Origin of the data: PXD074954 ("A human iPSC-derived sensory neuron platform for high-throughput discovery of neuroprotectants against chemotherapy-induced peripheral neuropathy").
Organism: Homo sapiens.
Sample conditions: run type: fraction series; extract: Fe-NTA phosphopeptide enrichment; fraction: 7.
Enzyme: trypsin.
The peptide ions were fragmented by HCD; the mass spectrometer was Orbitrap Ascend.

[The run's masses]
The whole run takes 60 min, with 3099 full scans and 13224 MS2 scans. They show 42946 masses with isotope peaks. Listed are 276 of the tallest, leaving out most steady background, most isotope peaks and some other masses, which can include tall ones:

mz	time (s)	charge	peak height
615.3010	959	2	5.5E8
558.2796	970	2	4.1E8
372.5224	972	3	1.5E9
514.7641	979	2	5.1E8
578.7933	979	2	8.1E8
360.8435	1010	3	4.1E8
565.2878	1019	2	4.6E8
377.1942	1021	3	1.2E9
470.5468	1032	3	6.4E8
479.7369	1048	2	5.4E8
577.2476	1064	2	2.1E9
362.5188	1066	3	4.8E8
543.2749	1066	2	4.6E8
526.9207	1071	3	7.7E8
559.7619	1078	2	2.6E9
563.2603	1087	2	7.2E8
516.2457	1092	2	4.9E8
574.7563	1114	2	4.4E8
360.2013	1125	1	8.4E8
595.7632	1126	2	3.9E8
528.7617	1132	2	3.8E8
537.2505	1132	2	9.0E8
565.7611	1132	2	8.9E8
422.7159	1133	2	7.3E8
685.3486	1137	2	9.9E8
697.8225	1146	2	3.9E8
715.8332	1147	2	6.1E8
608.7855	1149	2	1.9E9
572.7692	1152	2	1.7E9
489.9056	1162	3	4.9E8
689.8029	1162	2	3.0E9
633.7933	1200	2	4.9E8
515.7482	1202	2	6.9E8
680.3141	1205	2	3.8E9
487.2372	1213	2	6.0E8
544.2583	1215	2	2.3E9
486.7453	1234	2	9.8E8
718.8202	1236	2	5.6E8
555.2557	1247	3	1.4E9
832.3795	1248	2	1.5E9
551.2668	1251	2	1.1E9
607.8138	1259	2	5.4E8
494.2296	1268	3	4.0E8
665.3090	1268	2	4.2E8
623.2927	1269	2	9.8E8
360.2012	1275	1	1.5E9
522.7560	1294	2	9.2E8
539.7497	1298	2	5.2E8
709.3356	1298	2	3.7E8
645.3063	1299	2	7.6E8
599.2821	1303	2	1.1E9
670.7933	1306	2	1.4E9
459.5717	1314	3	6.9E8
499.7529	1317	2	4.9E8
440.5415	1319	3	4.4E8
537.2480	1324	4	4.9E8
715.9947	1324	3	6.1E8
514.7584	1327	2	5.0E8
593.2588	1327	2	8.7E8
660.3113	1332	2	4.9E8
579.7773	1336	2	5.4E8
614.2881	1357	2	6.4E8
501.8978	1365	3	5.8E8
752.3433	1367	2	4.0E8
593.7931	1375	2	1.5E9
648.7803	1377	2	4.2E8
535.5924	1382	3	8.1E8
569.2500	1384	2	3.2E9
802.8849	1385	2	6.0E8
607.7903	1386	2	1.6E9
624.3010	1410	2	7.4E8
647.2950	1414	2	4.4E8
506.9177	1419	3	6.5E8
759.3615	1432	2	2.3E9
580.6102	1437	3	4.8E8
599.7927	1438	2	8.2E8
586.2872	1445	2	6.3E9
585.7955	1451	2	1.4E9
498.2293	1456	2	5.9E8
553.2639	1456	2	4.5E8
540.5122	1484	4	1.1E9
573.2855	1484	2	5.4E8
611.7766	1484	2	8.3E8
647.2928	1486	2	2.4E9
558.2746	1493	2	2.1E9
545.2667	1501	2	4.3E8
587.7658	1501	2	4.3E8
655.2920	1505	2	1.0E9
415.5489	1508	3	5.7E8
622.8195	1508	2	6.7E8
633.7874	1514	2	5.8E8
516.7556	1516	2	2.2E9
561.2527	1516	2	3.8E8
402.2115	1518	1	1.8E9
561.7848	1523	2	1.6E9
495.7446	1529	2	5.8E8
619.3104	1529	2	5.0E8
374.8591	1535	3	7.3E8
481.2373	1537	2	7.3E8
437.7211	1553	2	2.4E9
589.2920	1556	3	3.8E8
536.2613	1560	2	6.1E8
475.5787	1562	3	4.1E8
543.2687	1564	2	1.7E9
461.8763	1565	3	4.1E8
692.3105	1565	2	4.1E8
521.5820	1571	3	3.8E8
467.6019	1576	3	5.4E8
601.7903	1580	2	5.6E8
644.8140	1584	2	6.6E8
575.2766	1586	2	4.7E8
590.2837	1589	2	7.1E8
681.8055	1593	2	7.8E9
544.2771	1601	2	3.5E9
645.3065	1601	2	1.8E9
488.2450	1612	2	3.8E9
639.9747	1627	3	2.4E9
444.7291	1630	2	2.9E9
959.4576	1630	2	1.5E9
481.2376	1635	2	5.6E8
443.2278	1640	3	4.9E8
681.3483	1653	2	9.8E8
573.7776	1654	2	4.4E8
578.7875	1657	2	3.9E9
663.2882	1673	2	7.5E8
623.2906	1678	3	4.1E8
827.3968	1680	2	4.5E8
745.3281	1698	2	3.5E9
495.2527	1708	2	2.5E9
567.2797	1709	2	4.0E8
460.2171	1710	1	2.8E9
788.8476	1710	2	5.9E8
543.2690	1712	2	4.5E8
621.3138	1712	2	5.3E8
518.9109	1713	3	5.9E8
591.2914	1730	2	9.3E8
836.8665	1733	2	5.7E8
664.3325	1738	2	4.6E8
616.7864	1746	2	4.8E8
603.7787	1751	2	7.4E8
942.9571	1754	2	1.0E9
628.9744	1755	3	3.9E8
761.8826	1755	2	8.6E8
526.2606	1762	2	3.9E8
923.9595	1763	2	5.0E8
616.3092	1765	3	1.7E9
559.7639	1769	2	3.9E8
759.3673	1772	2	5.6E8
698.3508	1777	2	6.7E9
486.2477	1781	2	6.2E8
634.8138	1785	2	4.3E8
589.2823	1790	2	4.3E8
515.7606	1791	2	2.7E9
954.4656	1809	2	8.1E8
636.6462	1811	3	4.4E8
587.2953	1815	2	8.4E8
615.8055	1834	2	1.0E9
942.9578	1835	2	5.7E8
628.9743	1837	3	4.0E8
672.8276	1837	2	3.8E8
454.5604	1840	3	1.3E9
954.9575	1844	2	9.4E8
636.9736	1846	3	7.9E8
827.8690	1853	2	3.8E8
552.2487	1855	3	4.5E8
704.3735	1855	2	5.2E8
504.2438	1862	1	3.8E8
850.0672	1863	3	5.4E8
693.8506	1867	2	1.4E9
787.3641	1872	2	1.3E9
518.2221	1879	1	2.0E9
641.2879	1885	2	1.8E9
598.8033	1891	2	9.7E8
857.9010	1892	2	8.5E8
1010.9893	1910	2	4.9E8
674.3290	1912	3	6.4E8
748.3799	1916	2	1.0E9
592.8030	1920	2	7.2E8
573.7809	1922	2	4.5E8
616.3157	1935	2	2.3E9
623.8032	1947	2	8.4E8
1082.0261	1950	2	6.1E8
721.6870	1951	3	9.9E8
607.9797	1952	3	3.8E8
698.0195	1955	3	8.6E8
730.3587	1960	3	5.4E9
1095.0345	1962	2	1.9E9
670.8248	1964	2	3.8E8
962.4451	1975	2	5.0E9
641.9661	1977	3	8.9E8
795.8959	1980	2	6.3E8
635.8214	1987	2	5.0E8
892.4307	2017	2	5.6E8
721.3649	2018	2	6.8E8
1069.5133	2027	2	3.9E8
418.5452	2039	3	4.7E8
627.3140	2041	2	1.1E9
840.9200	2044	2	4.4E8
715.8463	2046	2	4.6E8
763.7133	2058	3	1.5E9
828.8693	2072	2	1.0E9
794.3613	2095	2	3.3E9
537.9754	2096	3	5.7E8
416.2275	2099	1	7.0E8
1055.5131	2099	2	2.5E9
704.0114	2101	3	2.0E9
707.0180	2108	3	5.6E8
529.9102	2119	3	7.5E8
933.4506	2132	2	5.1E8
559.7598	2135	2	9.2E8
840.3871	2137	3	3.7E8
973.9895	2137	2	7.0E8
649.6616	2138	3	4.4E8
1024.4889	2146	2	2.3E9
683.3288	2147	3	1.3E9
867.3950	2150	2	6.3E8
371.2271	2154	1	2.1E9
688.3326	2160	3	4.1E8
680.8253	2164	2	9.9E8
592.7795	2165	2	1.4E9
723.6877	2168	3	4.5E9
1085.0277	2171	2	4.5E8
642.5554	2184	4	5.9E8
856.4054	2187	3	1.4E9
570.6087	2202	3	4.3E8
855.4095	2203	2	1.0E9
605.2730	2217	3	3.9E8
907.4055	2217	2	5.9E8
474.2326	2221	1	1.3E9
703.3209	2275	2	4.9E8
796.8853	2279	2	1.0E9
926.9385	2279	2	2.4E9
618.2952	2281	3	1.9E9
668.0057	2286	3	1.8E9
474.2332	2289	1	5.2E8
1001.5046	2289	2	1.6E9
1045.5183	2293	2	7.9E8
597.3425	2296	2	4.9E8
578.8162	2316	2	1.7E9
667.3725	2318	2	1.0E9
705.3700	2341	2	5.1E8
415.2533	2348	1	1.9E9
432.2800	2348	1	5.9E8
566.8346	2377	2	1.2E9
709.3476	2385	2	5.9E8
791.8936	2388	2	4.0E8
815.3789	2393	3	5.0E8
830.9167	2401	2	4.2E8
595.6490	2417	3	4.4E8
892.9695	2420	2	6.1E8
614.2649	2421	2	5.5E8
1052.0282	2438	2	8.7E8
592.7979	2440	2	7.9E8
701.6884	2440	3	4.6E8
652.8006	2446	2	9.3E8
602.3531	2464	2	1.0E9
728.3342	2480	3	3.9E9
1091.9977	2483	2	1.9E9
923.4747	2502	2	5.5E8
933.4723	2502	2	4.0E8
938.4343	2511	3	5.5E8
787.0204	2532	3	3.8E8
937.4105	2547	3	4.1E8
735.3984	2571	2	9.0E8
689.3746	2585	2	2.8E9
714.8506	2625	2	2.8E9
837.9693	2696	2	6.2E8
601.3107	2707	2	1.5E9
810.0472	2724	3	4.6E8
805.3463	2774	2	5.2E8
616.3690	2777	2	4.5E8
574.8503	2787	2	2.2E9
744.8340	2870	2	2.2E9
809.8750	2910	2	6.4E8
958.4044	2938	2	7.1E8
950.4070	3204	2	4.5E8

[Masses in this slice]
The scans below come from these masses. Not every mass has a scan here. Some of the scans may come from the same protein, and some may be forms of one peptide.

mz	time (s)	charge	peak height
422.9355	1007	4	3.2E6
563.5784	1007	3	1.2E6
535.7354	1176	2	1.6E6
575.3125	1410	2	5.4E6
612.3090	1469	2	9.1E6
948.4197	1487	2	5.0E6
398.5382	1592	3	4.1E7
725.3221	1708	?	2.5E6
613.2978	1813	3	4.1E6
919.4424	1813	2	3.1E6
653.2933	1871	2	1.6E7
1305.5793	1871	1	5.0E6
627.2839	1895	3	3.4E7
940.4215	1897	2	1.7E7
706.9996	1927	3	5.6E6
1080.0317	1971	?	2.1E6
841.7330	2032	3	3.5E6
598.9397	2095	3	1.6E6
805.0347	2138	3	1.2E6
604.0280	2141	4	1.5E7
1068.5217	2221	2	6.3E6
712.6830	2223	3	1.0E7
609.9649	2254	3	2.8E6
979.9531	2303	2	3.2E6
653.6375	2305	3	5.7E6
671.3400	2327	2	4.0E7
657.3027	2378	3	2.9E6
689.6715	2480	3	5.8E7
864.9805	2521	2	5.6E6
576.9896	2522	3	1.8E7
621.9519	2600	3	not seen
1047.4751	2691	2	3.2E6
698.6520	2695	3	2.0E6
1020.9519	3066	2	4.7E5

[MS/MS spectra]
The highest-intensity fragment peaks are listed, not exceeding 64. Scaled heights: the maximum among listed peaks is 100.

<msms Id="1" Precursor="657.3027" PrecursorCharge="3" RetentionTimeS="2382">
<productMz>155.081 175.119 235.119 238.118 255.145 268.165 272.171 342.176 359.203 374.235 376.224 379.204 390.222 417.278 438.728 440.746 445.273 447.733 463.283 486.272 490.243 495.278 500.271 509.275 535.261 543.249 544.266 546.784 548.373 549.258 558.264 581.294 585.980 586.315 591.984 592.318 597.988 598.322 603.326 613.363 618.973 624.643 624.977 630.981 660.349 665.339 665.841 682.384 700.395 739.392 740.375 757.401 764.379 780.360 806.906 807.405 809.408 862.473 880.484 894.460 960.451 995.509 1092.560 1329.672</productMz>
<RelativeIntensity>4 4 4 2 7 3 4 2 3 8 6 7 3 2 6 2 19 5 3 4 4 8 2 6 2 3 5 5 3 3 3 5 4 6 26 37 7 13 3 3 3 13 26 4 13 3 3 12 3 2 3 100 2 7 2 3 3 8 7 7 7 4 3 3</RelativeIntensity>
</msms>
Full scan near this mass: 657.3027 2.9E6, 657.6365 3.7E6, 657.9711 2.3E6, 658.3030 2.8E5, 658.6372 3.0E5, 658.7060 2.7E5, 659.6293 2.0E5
Assignments:
mz,ion
155.081,internal PG
175.119,y1
235.119,internal HP
255.145,y2-NH3
268.165,internal PGL
272.171,y2
342.176,y3-NH3
359.203,y3
379.204,y7++
438.728,y8-H2O++
445.273,b2-H3PO4
447.733,y8++
490.243,y4
543.249,b2
546.784,y10++
558.264,b8-H3PO4++
581.294,y11-H3PO4++
603.326,y5
613.363,b4-H3PO4
624.643,parent-H3PO4+++
624.977,parent-H3PO4+++ isotope
660.349,y6
665.339,y13-H3PO4++
665.841,y13-H3PO4++ isotope
739.392,y7-H2O
740.375,y7-NH3
757.401,y7
780.360,b5-H3PO4
894.460,y8
995.509,y9
1092.560,y10
1329.672,y13-H3PO4
First choice: [TMTpro]-S[Phospho]APAS[Phospho]PTHPGLMSPR - 0.99
Protein: Forkhead box protein K1 (FOXK1, P85037)

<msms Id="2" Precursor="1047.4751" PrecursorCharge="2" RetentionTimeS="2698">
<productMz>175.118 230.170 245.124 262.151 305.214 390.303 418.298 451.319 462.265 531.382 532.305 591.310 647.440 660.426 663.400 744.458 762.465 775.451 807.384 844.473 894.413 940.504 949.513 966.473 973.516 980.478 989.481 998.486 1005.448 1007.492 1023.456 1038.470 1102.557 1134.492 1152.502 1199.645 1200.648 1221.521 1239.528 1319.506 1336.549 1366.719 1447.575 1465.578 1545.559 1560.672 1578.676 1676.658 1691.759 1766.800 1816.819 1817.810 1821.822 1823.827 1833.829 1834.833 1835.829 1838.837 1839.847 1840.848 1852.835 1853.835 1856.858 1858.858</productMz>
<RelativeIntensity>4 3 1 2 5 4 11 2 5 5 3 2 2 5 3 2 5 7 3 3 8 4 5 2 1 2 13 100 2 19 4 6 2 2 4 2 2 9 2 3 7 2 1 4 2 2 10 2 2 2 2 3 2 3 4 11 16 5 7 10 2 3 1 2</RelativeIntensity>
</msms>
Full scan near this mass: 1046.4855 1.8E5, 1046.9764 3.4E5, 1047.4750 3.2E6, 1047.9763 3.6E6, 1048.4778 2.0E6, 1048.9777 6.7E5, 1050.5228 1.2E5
Assignments:
mz,ion
175.118,y1
245.124,y2-NH3
262.151,y2
305.214,whole tag
390.303,a1
418.298,b1
462.265,y4
531.382,b2
591.310,y5
660.426,b3
775.451,b4
807.384,y7
844.473,b5-H3PO4
894.413,y8
973.516,b6-H3PO4
998.486,parent-H3PO4++
1005.448,y9-H2O
1023.456,y9
1038.470,parent-H2O++
1102.557,b7-H3PO4
1134.492,y10-H2O
1152.502,y10
1221.521,y11-H3PO4
1319.506,y11
1336.549,y12-H3PO4
1465.578,y13-H3PO4
1545.559,y13-H2O
1578.676,y14-H3PO4
1676.658,y14
First choice: [TMTpro]-LLEDS[Phospho]EESSEETVSR - 0.99
Protein: Pre-mRNA-splicing factor ATP-dependent RNA helicase DHX16 (DHX16, O60231)

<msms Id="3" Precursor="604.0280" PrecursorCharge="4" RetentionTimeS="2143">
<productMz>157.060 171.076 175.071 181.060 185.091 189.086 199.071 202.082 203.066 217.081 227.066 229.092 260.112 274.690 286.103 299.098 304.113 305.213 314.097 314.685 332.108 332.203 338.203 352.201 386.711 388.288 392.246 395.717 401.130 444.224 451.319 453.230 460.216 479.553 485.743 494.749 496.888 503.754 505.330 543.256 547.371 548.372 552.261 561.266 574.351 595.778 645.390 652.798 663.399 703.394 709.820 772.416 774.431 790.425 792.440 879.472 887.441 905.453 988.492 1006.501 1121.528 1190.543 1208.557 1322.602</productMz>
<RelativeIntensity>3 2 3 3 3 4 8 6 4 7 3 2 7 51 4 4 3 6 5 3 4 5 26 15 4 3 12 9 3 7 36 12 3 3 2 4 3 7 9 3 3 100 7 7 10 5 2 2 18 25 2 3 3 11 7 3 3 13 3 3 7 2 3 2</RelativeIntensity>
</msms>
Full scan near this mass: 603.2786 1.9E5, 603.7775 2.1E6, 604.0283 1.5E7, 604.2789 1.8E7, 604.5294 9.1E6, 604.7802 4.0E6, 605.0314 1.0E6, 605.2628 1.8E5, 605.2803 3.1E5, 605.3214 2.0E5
Assignments:
mz,ion
175.071,internal SD-CO
189.086,internal ES-CO
199.071,internal ES-H2O
202.082,internal SN
203.066,internal SD
217.081,internal ES
229.092,internal NN
274.690,y2++
286.103,internal SDT-H2O
304.113,internal SDT
305.213,whole tag
314.097,internal ESD-H2O
332.108,internal ESD
332.203,y3++
392.246,b1
451.319,y1
505.330,b2
548.372,y2
574.351,b3-H3PO4
645.390,y3-H2O
663.399,y3
703.394,b4-H3PO4
774.431,y4-H2O
790.425,b5-H3PO4
792.440,y4
879.472,y5
905.453,b6-H3PO4
1006.501,b7-H3PO4
1121.528,b8-H3PO4
1208.557,b9-H3PO4
1322.602,b10-H3PO4
First choice: [TMTpro]-SLS[Phospho]ESDTDSNNSEDPK[TMTpro] - 0.98
Protein: Synphilin-1 (SNCAIP, Q9Y6H5)

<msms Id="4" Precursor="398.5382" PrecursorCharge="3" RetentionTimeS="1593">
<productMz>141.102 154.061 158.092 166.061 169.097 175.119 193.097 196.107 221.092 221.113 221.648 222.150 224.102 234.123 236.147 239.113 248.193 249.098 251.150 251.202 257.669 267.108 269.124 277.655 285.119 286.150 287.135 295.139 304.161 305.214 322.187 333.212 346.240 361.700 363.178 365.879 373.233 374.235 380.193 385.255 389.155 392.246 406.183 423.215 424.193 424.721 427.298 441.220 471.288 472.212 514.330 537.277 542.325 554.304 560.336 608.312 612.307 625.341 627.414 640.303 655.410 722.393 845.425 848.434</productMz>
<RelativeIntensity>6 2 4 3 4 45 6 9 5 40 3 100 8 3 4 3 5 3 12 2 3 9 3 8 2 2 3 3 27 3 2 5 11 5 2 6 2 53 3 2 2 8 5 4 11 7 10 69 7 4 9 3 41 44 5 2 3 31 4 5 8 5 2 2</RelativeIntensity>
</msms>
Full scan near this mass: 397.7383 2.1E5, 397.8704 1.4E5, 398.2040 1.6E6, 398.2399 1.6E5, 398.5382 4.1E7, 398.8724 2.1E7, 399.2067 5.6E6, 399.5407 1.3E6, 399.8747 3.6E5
Assignments:
mz,ion
141.102,internal PA-CO
158.092,y1-NH3
169.097,internal PA
175.119,y1
221.113,y3++
239.113,internal HE-CO
249.098,internal HE-H2O
251.150,internal LH
267.108,internal HE
277.655,y4++
286.150,y2-H2O
287.135,y2-NH3
304.161,y2
305.214,whole tag
322.187,internal ALH
361.700,y6++
365.879,parent-H3PO4+++
380.193,internal LHE
424.193,y3-NH3
441.220,y3
471.288,b2-H3PO4
472.212,b1
537.277,y4-NH3
542.325,b3-H3PO4
554.304,y4
608.312,y5-NH3
612.307,a3
625.341,y5
640.303,b3
655.410,b4-H3PO4
722.393,y6
First choice: [TMTpro]-S[Phospho]PALHER - 0.99
Protein: Ankyrin repeat domain-containing protein 12 (ANKRD12, Q6UB98)

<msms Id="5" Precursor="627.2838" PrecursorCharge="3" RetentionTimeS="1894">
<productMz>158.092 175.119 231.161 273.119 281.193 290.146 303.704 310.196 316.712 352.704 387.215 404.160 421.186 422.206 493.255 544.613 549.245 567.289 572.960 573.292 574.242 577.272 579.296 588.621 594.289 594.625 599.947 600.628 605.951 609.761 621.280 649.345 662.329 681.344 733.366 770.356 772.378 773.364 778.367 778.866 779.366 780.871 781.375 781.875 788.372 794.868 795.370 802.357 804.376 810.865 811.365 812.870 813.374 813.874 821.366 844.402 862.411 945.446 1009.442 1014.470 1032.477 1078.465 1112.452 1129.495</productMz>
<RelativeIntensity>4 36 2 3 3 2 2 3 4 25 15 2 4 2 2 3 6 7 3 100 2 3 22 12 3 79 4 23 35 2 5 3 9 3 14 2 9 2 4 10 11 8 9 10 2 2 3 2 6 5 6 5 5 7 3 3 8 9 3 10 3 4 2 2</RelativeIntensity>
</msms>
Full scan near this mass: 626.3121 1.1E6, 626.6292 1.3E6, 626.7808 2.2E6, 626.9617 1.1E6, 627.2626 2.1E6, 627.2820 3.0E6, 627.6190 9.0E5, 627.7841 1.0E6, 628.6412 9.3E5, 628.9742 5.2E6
Assignments:
mz,ion
158.092,y1-NH3
175.119,y1
231.161,b1++
273.119,y2-NH3
290.146,y2
352.704,b3++
387.215,b4-H3PO4++
404.160,y3-NH3
421.186,y3
549.245,y4
574.242,b6++
594.625,parent-H3PO4+++
605.951,parent-CH4SO+++
609.761,b7++
621.280,parent-H2O+++
662.329,y5
681.344,b9-H3PO4++
733.366,y6
804.376,b11-H3PO4++
844.402,y7-H2O
862.411,y7
945.446,y8-CH4SO
1009.442,y8
1078.465,y9-H3PO4
First choice: [TMTpro]-RQDS[Phospho]M[Oxidation]EALQMDR - 0.99
Protein: TRAF3-interacting protein 1 (TRAF3IP1, Q8TDR0)

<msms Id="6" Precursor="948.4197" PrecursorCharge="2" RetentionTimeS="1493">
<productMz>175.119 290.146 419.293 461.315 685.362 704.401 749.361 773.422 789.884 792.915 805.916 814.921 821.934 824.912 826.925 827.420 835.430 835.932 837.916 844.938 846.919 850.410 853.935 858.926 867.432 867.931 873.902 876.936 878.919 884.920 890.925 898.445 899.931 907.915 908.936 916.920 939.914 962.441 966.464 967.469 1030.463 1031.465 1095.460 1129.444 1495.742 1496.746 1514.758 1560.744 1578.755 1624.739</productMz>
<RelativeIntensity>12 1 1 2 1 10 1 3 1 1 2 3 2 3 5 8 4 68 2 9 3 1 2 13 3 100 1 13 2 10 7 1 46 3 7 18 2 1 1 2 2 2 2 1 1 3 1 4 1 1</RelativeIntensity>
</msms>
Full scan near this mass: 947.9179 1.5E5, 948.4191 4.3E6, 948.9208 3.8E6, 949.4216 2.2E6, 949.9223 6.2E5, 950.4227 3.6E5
Compared with scan 5, the neutral mass is about 16.00 Da heavier. Recurring here: scan 5's y1 and y2. Shifted by that mass: scan 5's y6 to 749.361.
Assignments:
mz,ion
175.119,y1
290.146,y2
461.315,b1
685.362,y6-CH4SO
704.401,b3
749.361,y6
773.422,b4-H3PO4
939.914,parent-NH3++
First choice: [TMTpro]-RQDS[Phospho]M[Oxidation]EALQM[Oxidation]DR - 0.90
Protein: TRAF3-interacting protein 1 (TRAF3IP1, Q8TDR0)

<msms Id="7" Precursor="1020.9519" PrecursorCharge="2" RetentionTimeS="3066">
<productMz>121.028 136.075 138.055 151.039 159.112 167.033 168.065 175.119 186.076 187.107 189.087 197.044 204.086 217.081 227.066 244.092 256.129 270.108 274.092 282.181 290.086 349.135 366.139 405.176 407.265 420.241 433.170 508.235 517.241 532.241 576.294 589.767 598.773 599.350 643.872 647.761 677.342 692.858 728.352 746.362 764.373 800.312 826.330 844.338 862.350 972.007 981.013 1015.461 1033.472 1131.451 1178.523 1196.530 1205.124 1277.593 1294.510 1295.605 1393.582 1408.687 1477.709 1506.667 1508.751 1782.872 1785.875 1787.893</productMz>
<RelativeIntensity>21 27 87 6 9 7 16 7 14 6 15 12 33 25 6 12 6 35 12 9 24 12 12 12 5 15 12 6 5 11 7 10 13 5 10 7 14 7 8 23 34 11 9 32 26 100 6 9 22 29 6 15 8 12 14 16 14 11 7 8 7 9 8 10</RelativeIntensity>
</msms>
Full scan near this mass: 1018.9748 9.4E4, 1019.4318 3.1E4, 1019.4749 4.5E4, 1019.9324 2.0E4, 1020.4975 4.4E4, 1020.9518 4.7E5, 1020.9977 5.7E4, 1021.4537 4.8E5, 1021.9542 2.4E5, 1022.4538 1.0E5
Assignments:
mz,ion
136.075,immonium Y
244.092,y2-H2O
270.108,internal PGD
349.135,y3
420.241,b1
433.170,internal PGDY
532.241,internal PGDYV
576.294,b3-H3PO4
677.342,b4-H3PO4
764.373,b5-H3PO4
844.338,b5-H2O
862.350,b5
1033.472,b8-H3PO4
1131.451,b8
1196.530,b9-H3PO4
1294.510,b9
1295.605,b10-H3PO4
1393.582,b10
1408.687,b11-H3PO4
1506.667,b11
First choice: [TMTpro]-DSS[Phospho]TSPGDYVLSVSEN - 0.45 / [TMTpro]-DSSTS[Phospho]PGDYVLSVSEN - 0.25 / [TMTpro]-DS[Phospho]STSPGDYVLSVSEN - 0.20 / [TMTpro]-DSST[Phospho]SPGDYVLSVSEN - 0.10
The doubt is over which residue is modified.
Protein: Adapter molecule crk (CRK, P46108)

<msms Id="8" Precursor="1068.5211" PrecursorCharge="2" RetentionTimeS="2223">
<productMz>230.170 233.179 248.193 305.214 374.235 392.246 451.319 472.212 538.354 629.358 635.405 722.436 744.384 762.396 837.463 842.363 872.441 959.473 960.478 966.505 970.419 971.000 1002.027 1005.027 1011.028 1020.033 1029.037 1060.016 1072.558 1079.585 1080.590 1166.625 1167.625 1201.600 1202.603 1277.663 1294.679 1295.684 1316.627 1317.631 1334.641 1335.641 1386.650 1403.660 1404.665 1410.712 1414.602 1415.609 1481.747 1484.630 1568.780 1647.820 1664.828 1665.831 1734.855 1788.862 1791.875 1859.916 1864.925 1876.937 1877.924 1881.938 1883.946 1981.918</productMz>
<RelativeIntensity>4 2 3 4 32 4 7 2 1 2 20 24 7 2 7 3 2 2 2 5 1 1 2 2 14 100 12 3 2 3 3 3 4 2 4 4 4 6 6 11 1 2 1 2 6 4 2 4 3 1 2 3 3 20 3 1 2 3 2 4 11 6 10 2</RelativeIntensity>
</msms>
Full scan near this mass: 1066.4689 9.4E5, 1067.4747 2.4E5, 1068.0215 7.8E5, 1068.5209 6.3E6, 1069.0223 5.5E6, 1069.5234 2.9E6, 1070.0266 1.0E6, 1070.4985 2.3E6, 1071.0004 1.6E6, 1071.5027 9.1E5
Assignments:
mz,ion
305.214,whole tag
451.319,y1
472.212,b1
538.354,y2
629.358,b4-H3PO4
635.405,y3
722.436,y4
744.384,b5-H3PO4
837.463,y5
842.363,b5
872.441,b6-H3PO4
959.473,b7-H3PO4
966.505,y6
970.419,b6
1060.016,parent-NH3++
1072.558,b8-H3PO4
1079.585,y7
1080.590,y7 isotope
1166.625,y8
1167.625,y8 isotope
1201.600,b9-H3PO4
1277.663,y9-NH3
1294.679,y9
1295.684,y9 isotope
1316.627,b10-H3PO4
1403.660,b11-H3PO4
1414.602,b10
1664.828,y13
First choice: [TMTpro]-S[Phospho]PSADQSLEDSPSK[TMTpro] - 0.98
Protein: Potassium voltage-gated channel subfamily KQT member 2 (KCNQ2, O43526)

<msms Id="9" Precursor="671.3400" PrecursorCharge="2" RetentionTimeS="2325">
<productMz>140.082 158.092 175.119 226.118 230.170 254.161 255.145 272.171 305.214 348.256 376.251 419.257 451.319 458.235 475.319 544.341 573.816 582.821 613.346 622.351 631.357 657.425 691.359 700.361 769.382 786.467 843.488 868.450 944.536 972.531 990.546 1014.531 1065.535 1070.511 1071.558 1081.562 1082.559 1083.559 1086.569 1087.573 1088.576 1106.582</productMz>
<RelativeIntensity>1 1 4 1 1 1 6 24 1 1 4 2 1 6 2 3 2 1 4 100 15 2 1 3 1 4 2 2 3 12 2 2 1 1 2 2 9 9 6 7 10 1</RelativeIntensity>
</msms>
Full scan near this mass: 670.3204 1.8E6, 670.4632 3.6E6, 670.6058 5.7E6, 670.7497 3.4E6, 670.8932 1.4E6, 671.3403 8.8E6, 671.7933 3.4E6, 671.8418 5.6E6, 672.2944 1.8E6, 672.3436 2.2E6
Assignments:
mz,ion
158.092,y1-NH3
175.119,y1
254.161,y2-H2O
255.145,y2-NH3
272.171,y2
305.214,whole tag
348.256,a1
376.251,b1
458.235,y4
475.319,b2
544.341,b3-H3PO4
622.351,parent-H3PO4++
657.425,b4-H3PO4
700.361,y6
769.382,y7-H3PO4
786.467,b5-H3PO4
843.488,b6-H3PO4
868.450,y8-H3PO4
972.531,b7-H3PO4
1070.511,b7
First choice: [TMTpro]-AVS[Phospho]LEGEPR - 0.99
Protein: Disks large homolog 2 (DLG2, Q15700)

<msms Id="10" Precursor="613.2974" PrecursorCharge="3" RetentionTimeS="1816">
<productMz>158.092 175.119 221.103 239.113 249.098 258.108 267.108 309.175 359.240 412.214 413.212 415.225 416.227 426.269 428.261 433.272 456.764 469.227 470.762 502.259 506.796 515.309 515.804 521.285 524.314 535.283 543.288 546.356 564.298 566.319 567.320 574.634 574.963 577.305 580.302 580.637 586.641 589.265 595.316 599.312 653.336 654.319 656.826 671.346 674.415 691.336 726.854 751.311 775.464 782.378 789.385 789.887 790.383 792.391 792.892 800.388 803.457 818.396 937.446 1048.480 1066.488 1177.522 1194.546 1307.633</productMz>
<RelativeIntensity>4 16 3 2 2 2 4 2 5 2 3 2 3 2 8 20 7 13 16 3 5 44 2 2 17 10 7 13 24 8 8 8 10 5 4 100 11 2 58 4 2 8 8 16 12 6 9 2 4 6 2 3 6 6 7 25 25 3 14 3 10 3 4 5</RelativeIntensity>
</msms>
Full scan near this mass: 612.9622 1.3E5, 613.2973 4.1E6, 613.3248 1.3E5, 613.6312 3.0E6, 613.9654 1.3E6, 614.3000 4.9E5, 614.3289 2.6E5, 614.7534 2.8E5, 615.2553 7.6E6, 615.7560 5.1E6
Assignments:
mz,ion
158.092,y1-NH3
175.119,y1
239.113,internal EH-CO
249.098,internal EH-H2O
258.108,internal QE
267.108,internal EH
359.240,y3
428.261,y4-H3PO4
433.272,b1
469.227,y8-H3PO4++
470.762,b5++
535.283,b6++
543.288,y5-H3PO4
546.356,b2
580.637,parent-H3PO4+++
599.312,b7++
654.319,y11-H3PO4++
656.826,b8++
671.346,y6-H3PO4
674.415,b3
691.336,b9-H3PO4++
726.854,b10-H3PO4++
751.311,y6-H2O
775.464,a4
800.388,y7-H3PO4
803.457,b4
937.446,y8-H3PO4
1066.488,y9-H3PO4
1194.546,y10-H3PO4
1307.633,y11-H3PO4
First choice: [TMTpro]-QIQEHEQDS[Phospho]ALR - 0.99
Protein: Isoform 2 of Serine/threonine-protein kinase TAO2 (TAOK2, Q9UL54-2) (or a close relative)

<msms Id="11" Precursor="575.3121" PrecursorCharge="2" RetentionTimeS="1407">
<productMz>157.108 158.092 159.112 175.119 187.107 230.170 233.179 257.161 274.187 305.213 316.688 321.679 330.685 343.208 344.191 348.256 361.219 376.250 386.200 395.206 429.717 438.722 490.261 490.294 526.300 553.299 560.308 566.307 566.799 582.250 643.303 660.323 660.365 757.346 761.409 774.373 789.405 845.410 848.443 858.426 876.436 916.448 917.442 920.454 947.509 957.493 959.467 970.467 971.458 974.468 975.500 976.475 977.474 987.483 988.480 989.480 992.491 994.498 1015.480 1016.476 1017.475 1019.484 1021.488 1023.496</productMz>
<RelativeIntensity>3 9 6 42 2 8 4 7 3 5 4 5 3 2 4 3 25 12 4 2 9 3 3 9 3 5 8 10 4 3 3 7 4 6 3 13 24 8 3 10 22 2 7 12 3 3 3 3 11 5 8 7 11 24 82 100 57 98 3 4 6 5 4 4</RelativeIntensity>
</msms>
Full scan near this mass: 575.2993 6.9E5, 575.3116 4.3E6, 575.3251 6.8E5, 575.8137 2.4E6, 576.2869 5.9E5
Assignments:
mz,ion
157.108,y1-H2O
158.092,y1-NH3
175.119,y1
257.161,y2-NH3
274.187,y2
305.213,whole tag
343.208,y3-H2O
344.191,y3-NH3
348.256,a1
361.219,y3
376.250,b1
490.261,y4
490.294,b2
566.307,parent-H2O++
566.799,parent-NH3++
643.303,y6-NH3
660.323,y6
660.365,b4
757.346,y7-NH3
761.409,a5
774.373,y7
789.405,b5
848.443,a6
858.426,b6-H2O
876.436,b6
947.509,a7
957.493,b7-H2O
975.500,b7
First choice: [TMTpro]-ANS[Dehydrated]TESVR - 0.50 / [TMTpro]-ANST[Dehydrated]ESVR - 0.35
The doubt is over which residue is modified.
Protein: Neogenin (NEO1, Q92859)

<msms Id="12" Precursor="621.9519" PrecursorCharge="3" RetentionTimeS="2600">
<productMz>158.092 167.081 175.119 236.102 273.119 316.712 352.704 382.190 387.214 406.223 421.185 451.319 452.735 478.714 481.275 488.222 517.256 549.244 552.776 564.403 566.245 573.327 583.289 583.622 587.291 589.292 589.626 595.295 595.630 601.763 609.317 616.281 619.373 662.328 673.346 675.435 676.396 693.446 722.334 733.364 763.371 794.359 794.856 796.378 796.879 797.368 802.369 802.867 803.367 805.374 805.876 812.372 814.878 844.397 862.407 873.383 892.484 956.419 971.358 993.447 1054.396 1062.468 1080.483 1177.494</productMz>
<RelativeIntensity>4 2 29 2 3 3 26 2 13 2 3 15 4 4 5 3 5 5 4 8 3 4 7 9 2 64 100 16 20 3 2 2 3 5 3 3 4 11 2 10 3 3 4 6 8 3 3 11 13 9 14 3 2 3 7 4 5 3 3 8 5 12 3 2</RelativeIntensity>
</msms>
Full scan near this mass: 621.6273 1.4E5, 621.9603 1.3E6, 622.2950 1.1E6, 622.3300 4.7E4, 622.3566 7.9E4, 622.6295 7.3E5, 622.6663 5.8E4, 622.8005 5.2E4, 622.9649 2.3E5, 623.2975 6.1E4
Compared with scan 5, this peptide measures about 16.00 Da lighter. Shared peaks include that scan's b3++, y1, y3, y4, y5, y6 and y7. Moved by the same mass, divided by the ion's charge: scan 5's b6++ to 566.245, b7++ to 601.763, y8 to 993.447.
Assignments:
mz,ion
158.092,y1-NH3
175.119,y1
273.119,y2-NH3
352.704,b3++
387.214,b4-H3PO4++
421.185,y3
452.735,b5-H3PO4++
488.222,y8-H2O++
517.256,b6-H3PO4++
549.244,y4
552.776,b7-H3PO4++
566.245,b6++
589.292,parent-H3PO4+++
589.626,parent-H3PO4+++ isotope
601.763,b7++
609.317,b8-H3PO4++
616.281,parent-NH3+++
662.328,y5
673.346,b9-H3PO4++
722.334,b9++
733.364,y6
796.378,b11-H3PO4++
796.879,b11-H3PO4++ isotope
844.397,y7-H2O
862.407,y7
993.447,y8
1062.468,y9-H3PO4
1177.494,y10-H3PO4
First choice: [TMTpro]-RQDS[Phospho]MEALQMDR - 0.99
Protein: TRAF3-interacting protein 1 (TRAF3IP1, Q8TDR0)

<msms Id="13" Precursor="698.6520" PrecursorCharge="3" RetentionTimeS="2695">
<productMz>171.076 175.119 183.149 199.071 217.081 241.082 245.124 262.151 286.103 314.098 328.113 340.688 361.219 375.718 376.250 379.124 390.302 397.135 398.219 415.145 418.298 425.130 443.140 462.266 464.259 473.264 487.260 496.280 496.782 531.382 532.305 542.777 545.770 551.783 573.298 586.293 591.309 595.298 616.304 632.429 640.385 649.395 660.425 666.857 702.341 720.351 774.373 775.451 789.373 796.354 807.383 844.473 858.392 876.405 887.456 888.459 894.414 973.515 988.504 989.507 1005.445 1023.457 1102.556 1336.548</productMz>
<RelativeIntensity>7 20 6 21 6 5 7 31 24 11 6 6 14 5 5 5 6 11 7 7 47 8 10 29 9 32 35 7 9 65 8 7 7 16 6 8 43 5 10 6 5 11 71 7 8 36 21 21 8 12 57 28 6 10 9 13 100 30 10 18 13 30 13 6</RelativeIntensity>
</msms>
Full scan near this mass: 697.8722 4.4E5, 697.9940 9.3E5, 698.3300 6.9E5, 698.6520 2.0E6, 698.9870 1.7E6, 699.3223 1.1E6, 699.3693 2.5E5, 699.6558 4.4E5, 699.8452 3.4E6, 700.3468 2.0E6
The same neutral mass as scan 2, at another charge and at about the same time. Shared peaks include scan 2's b4, y1, y2, y4, y5, y7, y8 and y9.
Assignments:
mz,ion
175.119,y1
199.071,internal ES-H2O
217.081,internal ES
245.124,y2-NH3
262.151,y2
361.219,y3
390.302,a1
418.298,b1
462.266,y4
531.382,b2
573.298,y5-H2O
591.309,y5
632.429,a3
660.425,b3
702.341,y6-H2O
720.351,y6
775.451,b4
789.373,y7-H2O
807.383,y7
844.473,b5-H3PO4
876.405,y8-H2O
894.414,y8
973.515,b6-H3PO4
1005.445,y9-H2O
1023.457,y9
1102.556,b7-H3PO4
1336.548,y12-H3PO4
First choice: [TMTpro]-LLEDS[Phospho]EESSEETVSR - 0.99
Protein: Pre-mRNA-splicing factor ATP-dependent RNA helicase DHX16 (DHX16, O60231)

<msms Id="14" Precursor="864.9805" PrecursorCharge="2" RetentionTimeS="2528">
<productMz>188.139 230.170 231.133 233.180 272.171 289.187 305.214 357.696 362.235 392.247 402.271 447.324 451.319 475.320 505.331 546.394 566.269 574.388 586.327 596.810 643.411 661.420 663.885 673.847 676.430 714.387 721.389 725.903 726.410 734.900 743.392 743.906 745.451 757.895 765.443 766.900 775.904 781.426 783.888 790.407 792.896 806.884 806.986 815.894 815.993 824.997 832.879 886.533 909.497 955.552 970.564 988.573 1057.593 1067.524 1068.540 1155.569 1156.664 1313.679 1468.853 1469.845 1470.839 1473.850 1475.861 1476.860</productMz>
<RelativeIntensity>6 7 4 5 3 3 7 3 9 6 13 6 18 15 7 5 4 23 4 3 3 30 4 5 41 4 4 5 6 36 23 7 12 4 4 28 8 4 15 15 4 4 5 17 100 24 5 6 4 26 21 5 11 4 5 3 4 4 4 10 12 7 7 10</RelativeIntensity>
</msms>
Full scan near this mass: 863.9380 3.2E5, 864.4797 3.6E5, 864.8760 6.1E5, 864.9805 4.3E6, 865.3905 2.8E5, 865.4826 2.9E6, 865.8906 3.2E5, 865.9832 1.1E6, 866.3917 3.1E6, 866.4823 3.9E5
Assignments:
mz,ion
305.214,whole tag
362.235,b1
447.324,a2
451.319,y1
475.320,b2
546.394,a3
574.388,b3
643.411,b4-H2O
661.420,b4
676.430,y3
745.451,y4-H3PO4
815.993,parent-H3PO4++
886.533,b6
955.552,b7-H3PO4
970.564,y6-H3PO4
1057.593,y7-H3PO4
1068.540,y6
1155.569,y7
1156.664,y8-H3PO4
First choice: [TMTpro]-GLVSPQS[Phospho]PQK[TMTpro] - 0.99
Protein: B-cell lymphoma 6 protein (BCL6, P41182)

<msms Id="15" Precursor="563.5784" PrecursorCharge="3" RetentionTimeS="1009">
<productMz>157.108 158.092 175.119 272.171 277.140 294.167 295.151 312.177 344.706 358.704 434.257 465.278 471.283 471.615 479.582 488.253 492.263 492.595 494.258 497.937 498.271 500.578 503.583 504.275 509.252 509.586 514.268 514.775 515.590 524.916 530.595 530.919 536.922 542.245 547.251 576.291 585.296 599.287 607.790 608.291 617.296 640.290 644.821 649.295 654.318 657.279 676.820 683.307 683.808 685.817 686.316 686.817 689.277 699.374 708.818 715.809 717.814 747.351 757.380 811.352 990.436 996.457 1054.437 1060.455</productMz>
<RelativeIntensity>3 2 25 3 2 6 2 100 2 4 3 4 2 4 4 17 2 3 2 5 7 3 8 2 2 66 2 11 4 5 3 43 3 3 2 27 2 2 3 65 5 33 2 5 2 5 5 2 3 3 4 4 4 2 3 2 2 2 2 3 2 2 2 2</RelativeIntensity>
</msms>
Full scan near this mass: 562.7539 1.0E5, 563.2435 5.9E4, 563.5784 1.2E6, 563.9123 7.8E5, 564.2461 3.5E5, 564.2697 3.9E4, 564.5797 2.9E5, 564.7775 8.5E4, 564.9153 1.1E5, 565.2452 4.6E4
Assignments:
mz,ion
157.108,y1-H2O
158.092,y1-NH3
175.119,y1
294.167,y2-H2O
295.151,y2-NH3
312.177,y2
358.704,b4-H3PO4++
434.257,b1
530.919,parent-H3PO4+++
542.245,parent-CH4SO+++
640.290,b9-H3PO4++
689.277,b9++
708.818,b10-H3PO4++
811.352,y7-CH4SO
First choice: [TMTpro]-EGS[Phospho]RPM[Oxidation]M[Oxidation]GDHR - 0.90
Protein: Scaffold attachment factor B2 (SAFB2, Q14151)

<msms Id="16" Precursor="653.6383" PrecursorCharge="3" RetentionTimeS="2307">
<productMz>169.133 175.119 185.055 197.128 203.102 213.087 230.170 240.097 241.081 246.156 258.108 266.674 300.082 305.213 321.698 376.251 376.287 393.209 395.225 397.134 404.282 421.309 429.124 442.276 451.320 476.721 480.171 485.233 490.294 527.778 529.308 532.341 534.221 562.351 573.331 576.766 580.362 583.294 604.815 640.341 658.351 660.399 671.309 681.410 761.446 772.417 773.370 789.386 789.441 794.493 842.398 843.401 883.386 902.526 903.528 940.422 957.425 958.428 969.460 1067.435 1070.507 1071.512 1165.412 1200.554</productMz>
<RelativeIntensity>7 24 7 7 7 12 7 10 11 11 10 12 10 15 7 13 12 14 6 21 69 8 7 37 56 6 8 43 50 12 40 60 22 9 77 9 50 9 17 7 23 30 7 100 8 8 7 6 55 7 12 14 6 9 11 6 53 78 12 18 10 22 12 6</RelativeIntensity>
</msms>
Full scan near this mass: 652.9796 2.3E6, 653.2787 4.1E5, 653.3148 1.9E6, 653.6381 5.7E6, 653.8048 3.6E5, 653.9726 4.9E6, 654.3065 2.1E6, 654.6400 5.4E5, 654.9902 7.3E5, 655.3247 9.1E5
Assignments:
mz,ion
305.213,whole tag
376.251,b1
451.320,y1
490.294,b2
562.351,y2-H2O
573.331,b3-H3PO4
580.362,y2
671.309,b3
681.410,y3
794.493,y4
883.386,b5
1067.435,b7-H3PO4
1165.412,b7
First choice: [TMTpro]-ANT[Phospho]PDS[Phospho]DITEK[TMTpro] - 0.99
Protein: SWI/SNF-related matrix-associated actin-dependent regulator of chromatin subfamily A containing DEAD/H box 1 (SMARCAD1, Q9H4L7)

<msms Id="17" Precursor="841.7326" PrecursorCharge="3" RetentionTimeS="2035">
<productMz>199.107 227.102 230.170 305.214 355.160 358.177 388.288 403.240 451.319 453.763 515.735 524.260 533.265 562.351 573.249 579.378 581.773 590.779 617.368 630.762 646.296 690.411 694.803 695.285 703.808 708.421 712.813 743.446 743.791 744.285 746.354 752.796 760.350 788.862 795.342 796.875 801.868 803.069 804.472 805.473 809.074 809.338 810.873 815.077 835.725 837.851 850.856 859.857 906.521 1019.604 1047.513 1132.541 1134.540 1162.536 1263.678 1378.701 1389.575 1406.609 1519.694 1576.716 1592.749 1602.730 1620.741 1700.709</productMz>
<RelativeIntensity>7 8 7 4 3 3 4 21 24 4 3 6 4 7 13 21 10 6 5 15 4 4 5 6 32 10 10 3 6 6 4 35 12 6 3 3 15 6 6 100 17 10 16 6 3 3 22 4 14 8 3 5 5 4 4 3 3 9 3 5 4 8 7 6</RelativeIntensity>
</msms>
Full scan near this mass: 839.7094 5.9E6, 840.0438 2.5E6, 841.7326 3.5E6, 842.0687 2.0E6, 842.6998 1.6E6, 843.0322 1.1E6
Assignments:
mz,ion
199.107,internal TP
227.102,internal PE
305.214,whole tag
355.160,internal PEQ
358.177,b3++
403.240,y4++
451.319,y1
453.763,y5++
515.735,b6++
524.260,b7-H3PO4++
562.351,y2-NH3
573.249,b7++
579.378,y2
581.773,b8-H3PO4++
617.368,b3-H3PO4
630.762,b8++
646.296,b9-H3PO4++
690.411,y3-H2O
695.285,b9++
703.808,b10-H3PO4++
708.421,y3
743.791,b10-H2O++
744.285,b10-NH3++
752.796,b10++
760.350,b11-H3PO4++
805.473,y4
809.074,parent-H3PO4+++
809.338,b11++
810.873,b12-H3PO4++
835.725,parent-H2O+++
850.856,b12-H2O++
859.857,b12++
906.521,y5
1019.604,y6
1047.513,b7-H3PO4
1162.536,b8-H3PO4
1263.678,y8
1378.701,y9
1406.609,b10-H3PO4
1519.694,b11-H3PO4
1620.741,b12-H3PO4
1700.709,b12-H2O
First choice: [TMTpro]-SRS[Phospho]SNNDDEDLTPEQK[TMTpro] - 0.45 / [TMTpro]-S[Phospho]RSSNNDDEDLTPEQK[TMTpro] - 0.45 / [TMTpro]-SRSS[Phospho]NNDDEDLTPEQK[TMTpro] - 0.05
The doubt is over which residue is modified.
Protein: Isoform SEF2-1A of Transcription factor 4 (TCF4, P15884-2) (or a close relative)

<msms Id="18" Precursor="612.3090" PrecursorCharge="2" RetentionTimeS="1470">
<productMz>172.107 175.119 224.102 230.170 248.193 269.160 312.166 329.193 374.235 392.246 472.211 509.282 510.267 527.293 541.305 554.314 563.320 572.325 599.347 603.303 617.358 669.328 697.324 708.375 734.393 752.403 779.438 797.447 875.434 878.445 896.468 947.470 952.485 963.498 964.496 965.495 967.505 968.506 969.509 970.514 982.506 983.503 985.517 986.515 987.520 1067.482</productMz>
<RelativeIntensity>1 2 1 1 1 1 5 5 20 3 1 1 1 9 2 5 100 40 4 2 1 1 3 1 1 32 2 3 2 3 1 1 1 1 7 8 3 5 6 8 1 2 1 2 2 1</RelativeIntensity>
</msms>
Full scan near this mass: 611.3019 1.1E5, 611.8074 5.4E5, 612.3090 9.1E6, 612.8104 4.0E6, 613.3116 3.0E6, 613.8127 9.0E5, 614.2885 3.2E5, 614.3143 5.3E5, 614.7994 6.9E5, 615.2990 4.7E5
Assignments:
mz,ion
175.119,y1
312.166,y3-NH3
329.193,y3
472.211,b1
509.282,y5-H2O
510.267,y5-NH3
527.293,y5
563.320,parent-H3PO4++
599.347,b4-H3PO4
603.303,parent-H2O++
669.328,a4
697.324,b4
734.393,y8-H2O
752.403,y8
797.447,b6-H3PO4
First choice: [TMTpro]-S[Phospho]GAPPTPGR - 0.98
Protein: Cell death-inducing p53-target protein 1 (CDIP1, Q9H305)

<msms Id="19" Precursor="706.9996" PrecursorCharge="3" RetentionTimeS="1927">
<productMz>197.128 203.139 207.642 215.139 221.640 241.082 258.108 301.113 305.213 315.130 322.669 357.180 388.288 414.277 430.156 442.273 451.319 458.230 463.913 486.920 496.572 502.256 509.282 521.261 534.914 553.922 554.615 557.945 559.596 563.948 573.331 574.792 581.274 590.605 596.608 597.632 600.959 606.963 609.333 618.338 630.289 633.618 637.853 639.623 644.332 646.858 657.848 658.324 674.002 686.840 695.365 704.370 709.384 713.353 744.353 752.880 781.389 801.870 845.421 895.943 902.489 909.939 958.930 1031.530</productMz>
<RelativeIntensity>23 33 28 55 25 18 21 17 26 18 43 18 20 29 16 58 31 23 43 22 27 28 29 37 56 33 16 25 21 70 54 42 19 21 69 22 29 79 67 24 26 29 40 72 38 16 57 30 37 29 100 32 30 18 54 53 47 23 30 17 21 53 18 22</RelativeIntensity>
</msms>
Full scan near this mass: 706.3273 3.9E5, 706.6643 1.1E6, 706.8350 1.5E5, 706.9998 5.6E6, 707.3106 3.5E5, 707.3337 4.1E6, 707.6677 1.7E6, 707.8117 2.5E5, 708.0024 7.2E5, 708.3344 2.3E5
Assignments:
mz,ion
203.139,y2
221.640,b1++
301.113,internal DGQ
305.213,whole tag
315.130,internal GQE
322.669,b3++
357.180,b4-H3PO4++
414.277,a1
430.156,internal DGQE
442.273,b1
573.331,b5-H3PO4++
637.853,b6-H3PO4++
644.332,b3
686.840,b6++
695.365,b7-H3PO4++
713.353,b4-H3PO4
744.353,b7++
752.880,b8-H3PO4++
781.389,b9-H3PO4++
801.870,b8++
845.421,b10-H3PO4++
909.939,b11-H3PO4++
958.930,b11++
First choice: [TMTpro]-HSDS[Phospho]K[TMTpro]EDDGQEIA - 0.98
Protein: CD276 antigen (CD276, Q5ZPR3)

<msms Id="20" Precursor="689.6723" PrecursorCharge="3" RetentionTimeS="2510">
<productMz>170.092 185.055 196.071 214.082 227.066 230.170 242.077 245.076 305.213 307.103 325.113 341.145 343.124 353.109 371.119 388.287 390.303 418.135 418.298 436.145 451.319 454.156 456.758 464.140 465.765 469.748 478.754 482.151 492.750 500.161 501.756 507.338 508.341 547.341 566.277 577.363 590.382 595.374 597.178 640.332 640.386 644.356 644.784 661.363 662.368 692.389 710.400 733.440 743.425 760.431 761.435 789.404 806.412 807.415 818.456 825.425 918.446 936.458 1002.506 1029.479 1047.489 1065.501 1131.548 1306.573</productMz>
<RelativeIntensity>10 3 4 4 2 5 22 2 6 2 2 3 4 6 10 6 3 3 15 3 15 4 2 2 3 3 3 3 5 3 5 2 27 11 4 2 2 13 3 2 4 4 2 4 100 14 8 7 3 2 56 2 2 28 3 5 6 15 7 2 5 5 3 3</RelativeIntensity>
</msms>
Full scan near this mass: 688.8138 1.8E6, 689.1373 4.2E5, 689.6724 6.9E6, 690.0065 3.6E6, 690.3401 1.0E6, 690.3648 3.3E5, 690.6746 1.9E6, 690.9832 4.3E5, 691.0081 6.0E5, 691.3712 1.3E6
Assignments: no ion series assigned
First choice: no reliable match

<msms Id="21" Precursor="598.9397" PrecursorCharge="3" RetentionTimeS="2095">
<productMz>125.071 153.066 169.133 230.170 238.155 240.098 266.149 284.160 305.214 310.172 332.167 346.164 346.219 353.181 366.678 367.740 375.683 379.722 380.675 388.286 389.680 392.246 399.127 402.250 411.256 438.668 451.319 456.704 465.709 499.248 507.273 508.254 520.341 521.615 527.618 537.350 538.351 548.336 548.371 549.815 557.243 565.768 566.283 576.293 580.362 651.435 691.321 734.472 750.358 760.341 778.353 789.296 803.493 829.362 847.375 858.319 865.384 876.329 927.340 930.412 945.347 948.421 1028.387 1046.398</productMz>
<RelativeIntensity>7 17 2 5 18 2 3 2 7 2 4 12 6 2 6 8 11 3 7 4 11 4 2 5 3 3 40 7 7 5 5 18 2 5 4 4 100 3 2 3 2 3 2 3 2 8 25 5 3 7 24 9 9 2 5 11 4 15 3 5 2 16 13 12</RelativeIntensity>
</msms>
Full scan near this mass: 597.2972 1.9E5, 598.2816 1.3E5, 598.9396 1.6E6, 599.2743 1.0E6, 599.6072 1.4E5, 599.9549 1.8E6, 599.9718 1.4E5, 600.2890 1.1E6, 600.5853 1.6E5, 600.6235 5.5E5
Assignments:
mz,ion
305.214,whole tag
367.740,y4-H3PO4++
392.246,b1
411.256,y5-H3PO4++
451.319,y1
507.273,b2
520.341,y2-H2O
538.351,y2
566.283,parent-H3PO4+++
576.293,b3-H3PO4
651.435,y3
691.321,b4-H3PO4
734.472,y4-H3PO4
778.353,b5-H3PO4
789.296,b4
858.319,b5-H2O
865.384,b6-H3PO4
876.329,b5
945.347,b6-H2O
1046.398,b7-H3PO4
First choice: [TMTpro]-SDS[Phospho]DSST[Phospho]LSK[TMTpro] - 0.98
Protein: Protein KIBRA (WWC1, Q8IX03)

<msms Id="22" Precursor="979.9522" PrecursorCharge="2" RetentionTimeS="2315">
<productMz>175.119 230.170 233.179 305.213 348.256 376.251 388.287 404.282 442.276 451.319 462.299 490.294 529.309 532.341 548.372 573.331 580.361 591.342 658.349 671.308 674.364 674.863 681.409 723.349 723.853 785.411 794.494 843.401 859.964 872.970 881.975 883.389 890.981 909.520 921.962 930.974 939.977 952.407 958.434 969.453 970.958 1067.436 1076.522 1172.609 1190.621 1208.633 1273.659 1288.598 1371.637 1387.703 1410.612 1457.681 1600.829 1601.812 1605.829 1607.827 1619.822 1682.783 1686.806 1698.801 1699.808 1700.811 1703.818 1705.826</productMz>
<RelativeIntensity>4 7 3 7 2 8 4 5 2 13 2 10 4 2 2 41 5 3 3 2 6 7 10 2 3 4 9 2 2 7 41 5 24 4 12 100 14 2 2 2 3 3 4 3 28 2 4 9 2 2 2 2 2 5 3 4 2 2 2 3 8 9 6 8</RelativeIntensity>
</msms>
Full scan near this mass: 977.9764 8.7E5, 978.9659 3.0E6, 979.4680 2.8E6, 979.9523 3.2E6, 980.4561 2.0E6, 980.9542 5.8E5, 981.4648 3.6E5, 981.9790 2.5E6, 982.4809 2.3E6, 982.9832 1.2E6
Same neutral mass as scan 16, in a different charge state and at about the same time. Shared peaks include scan 16's b1, b2, b3, b5, y1, y2, y3 and y4.
Assignments:
mz,ion
305.213,whole tag
348.256,a1
376.251,b1
451.319,y1
462.299,a2
490.294,b2
573.331,b3-H3PO4
580.361,y2
671.308,b3
681.409,y3
785.411,b5-H3PO4
794.494,y4
883.389,b5
909.520,y5
952.407,b6-H3PO4
1067.436,b7-H3PO4
1076.522,y6
1190.621,y8-H3PO4
1288.598,y8
1371.637,y9-H3PO4
1410.612,b10-H3PO4
First choice: [TMTpro]-ANT[Phospho]PDS[Phospho]DITEK[TMTpro] - 0.99
Protein: SWI/SNF-related matrix-associated actin-dependent regulator of chromatin subfamily A containing DEAD/H box 1 (SMARCAD1, Q9H4L7)

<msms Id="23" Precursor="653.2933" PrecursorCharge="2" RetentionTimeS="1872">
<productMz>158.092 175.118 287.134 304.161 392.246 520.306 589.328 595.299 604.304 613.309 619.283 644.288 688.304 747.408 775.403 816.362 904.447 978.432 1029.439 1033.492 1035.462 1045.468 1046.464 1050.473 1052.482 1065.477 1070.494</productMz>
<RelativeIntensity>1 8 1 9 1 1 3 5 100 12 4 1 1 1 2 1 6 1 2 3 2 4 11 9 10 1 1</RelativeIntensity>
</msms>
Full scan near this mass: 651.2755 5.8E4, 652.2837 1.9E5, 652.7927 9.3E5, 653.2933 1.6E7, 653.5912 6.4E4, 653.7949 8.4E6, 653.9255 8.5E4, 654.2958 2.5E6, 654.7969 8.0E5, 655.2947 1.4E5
Assignments:
mz,ion
158.092,y1-NH3
175.118,y1
287.134,y2-NH3
304.161,y2
392.246,b1
520.306,b2
589.328,b3-H3PO4
604.304,parent-H3PO4++
619.283,y4
644.288,parent-H2O++
688.304,y5-H3PO4
775.403,b4-H3PO4
816.362,y6-H3PO4
904.447,b5-H3PO4
1033.492,b6-H3PO4
First choice: [TMTpro]-SQS[Phospho]WEER - 0.99
Protein: GRB10-interacting GYF protein 2 (GIGYF2, Q6Y7W6)

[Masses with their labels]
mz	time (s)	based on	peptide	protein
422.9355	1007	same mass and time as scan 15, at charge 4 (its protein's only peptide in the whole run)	[TMTpro]-EGS[Phospho]RPM[Oxidation]M[Oxidation]GDHR	SAFB2 (rests on one peptide)
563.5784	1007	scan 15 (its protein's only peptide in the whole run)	[TMTpro]-EGS[Phospho]RPM[Oxidation]M[Oxidation]GDHR	SAFB2 (rests on one peptide)
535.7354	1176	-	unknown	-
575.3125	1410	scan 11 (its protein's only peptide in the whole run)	[TMTpro]-ANS[Dehydrated]TESVR (site uncertain)	NEO1 (rests on one peptide)
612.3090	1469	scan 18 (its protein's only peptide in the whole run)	[TMTpro]-S[Phospho]GAPPTPGR	CDIP1 (rests on one peptide)
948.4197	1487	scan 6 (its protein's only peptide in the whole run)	[TMTpro]-RQDS[Phospho]M[Oxidation]EALQM[Oxidation]DR	TRAF3IP1 (rests on one peptide)
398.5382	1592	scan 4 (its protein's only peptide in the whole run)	[TMTpro]-S[Phospho]PALHER	ANKRD12 (rests on one peptide)
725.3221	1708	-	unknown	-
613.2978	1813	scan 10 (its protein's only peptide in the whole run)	[TMTpro]-QIQEHEQDS[Phospho]ALR	TAOK2 (or a close relative) (rests on one peptide)
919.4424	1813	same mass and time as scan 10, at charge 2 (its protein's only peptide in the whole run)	[TMTpro]-QIQEHEQDS[Phospho]ALR	TAOK2 (or a close relative) (rests on one peptide)
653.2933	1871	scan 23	[TMTpro]-SQS[Phospho]WEER	GIGYF2
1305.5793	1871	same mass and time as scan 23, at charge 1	[TMTpro]-SQS[Phospho]WEER	GIGYF2
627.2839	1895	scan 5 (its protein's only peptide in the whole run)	[TMTpro]-RQDS[Phospho]M[Oxidation]EALQMDR	TRAF3IP1 (rests on one peptide)
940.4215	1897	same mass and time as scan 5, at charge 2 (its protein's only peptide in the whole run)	[TMTpro]-RQDS[Phospho]M[Oxidation]EALQMDR	TRAF3IP1 (rests on one peptide)
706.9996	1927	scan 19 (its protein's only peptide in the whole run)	[TMTpro]-HSDS[Phospho]K[TMTpro]EDDGQEIA	CD276 (rests on one peptide)
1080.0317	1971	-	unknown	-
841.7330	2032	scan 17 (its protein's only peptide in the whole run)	[TMTpro]-SRS[Phospho]SNNDDEDLTPEQK[TMTpro] (site uncertain)	TCF4 (or a close relative) (rests on one peptide)
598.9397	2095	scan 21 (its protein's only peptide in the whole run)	[TMTpro]-SDS[Phospho]DSST[Phospho]LSK[TMTpro]	WWC1 (rests on one peptide)
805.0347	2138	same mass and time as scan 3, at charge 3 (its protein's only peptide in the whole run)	[TMTpro]-SLS[Phospho]ESDTDSNNSEDPK[TMTpro]	SNCAIP (rests on one peptide)
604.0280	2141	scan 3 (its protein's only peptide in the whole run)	[TMTpro]-SLS[Phospho]ESDTDSNNSEDPK[TMTpro]	SNCAIP (rests on one peptide)
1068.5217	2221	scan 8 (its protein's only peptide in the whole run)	[TMTpro]-S[Phospho]PSADQSLEDSPSK[TMTpro]	KCNQ2 (rests on one peptide)
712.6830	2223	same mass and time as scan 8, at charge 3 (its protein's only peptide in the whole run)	[TMTpro]-S[Phospho]PSADQSLEDSPSK[TMTpro]	KCNQ2 (rests on one peptide)
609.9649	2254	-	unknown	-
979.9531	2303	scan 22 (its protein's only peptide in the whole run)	[TMTpro]-ANT[Phospho]PDS[Phospho]DITEK[TMTpro]	SMARCAD1 (rests on one peptide)
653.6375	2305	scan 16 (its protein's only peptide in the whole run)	[TMTpro]-ANT[Phospho]PDS[Phospho]DITEK[TMTpro]	SMARCAD1 (rests on one peptide)
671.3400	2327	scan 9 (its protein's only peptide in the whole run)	[TMTpro]-AVS[Phospho]LEGEPR	DLG2 (rests on one peptide)
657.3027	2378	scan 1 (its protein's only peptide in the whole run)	[TMTpro]-S[Phospho]APAS[Phospho]PTHPGLMSPR	FOXK1 (rests on one peptide)
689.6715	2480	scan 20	unknown	-
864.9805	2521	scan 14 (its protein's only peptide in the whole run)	[TMTpro]-GLVSPQS[Phospho]PQK[TMTpro]	BCL6 (rests on one peptide)
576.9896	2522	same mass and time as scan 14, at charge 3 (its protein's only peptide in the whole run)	[TMTpro]-GLVSPQS[Phospho]PQK[TMTpro]	BCL6 (rests on one peptide)
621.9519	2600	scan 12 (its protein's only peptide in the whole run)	[TMTpro]-RQDS[Phospho]MEALQMDR	TRAF3IP1 (rests on one peptide)
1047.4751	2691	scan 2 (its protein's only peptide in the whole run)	[TMTpro]-LLEDS[Phospho]EESSEETVSR	DHX16 (rests on one peptide)
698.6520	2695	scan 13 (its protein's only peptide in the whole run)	[TMTpro]-LLEDS[Phospho]EESSEETVSR	DHX16 (rests on one peptide)
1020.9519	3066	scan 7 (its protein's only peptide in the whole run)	[TMTpro]-DSS[Phospho]TSPGDYVLSVSEN (site uncertain)	CRK (rests on one peptide)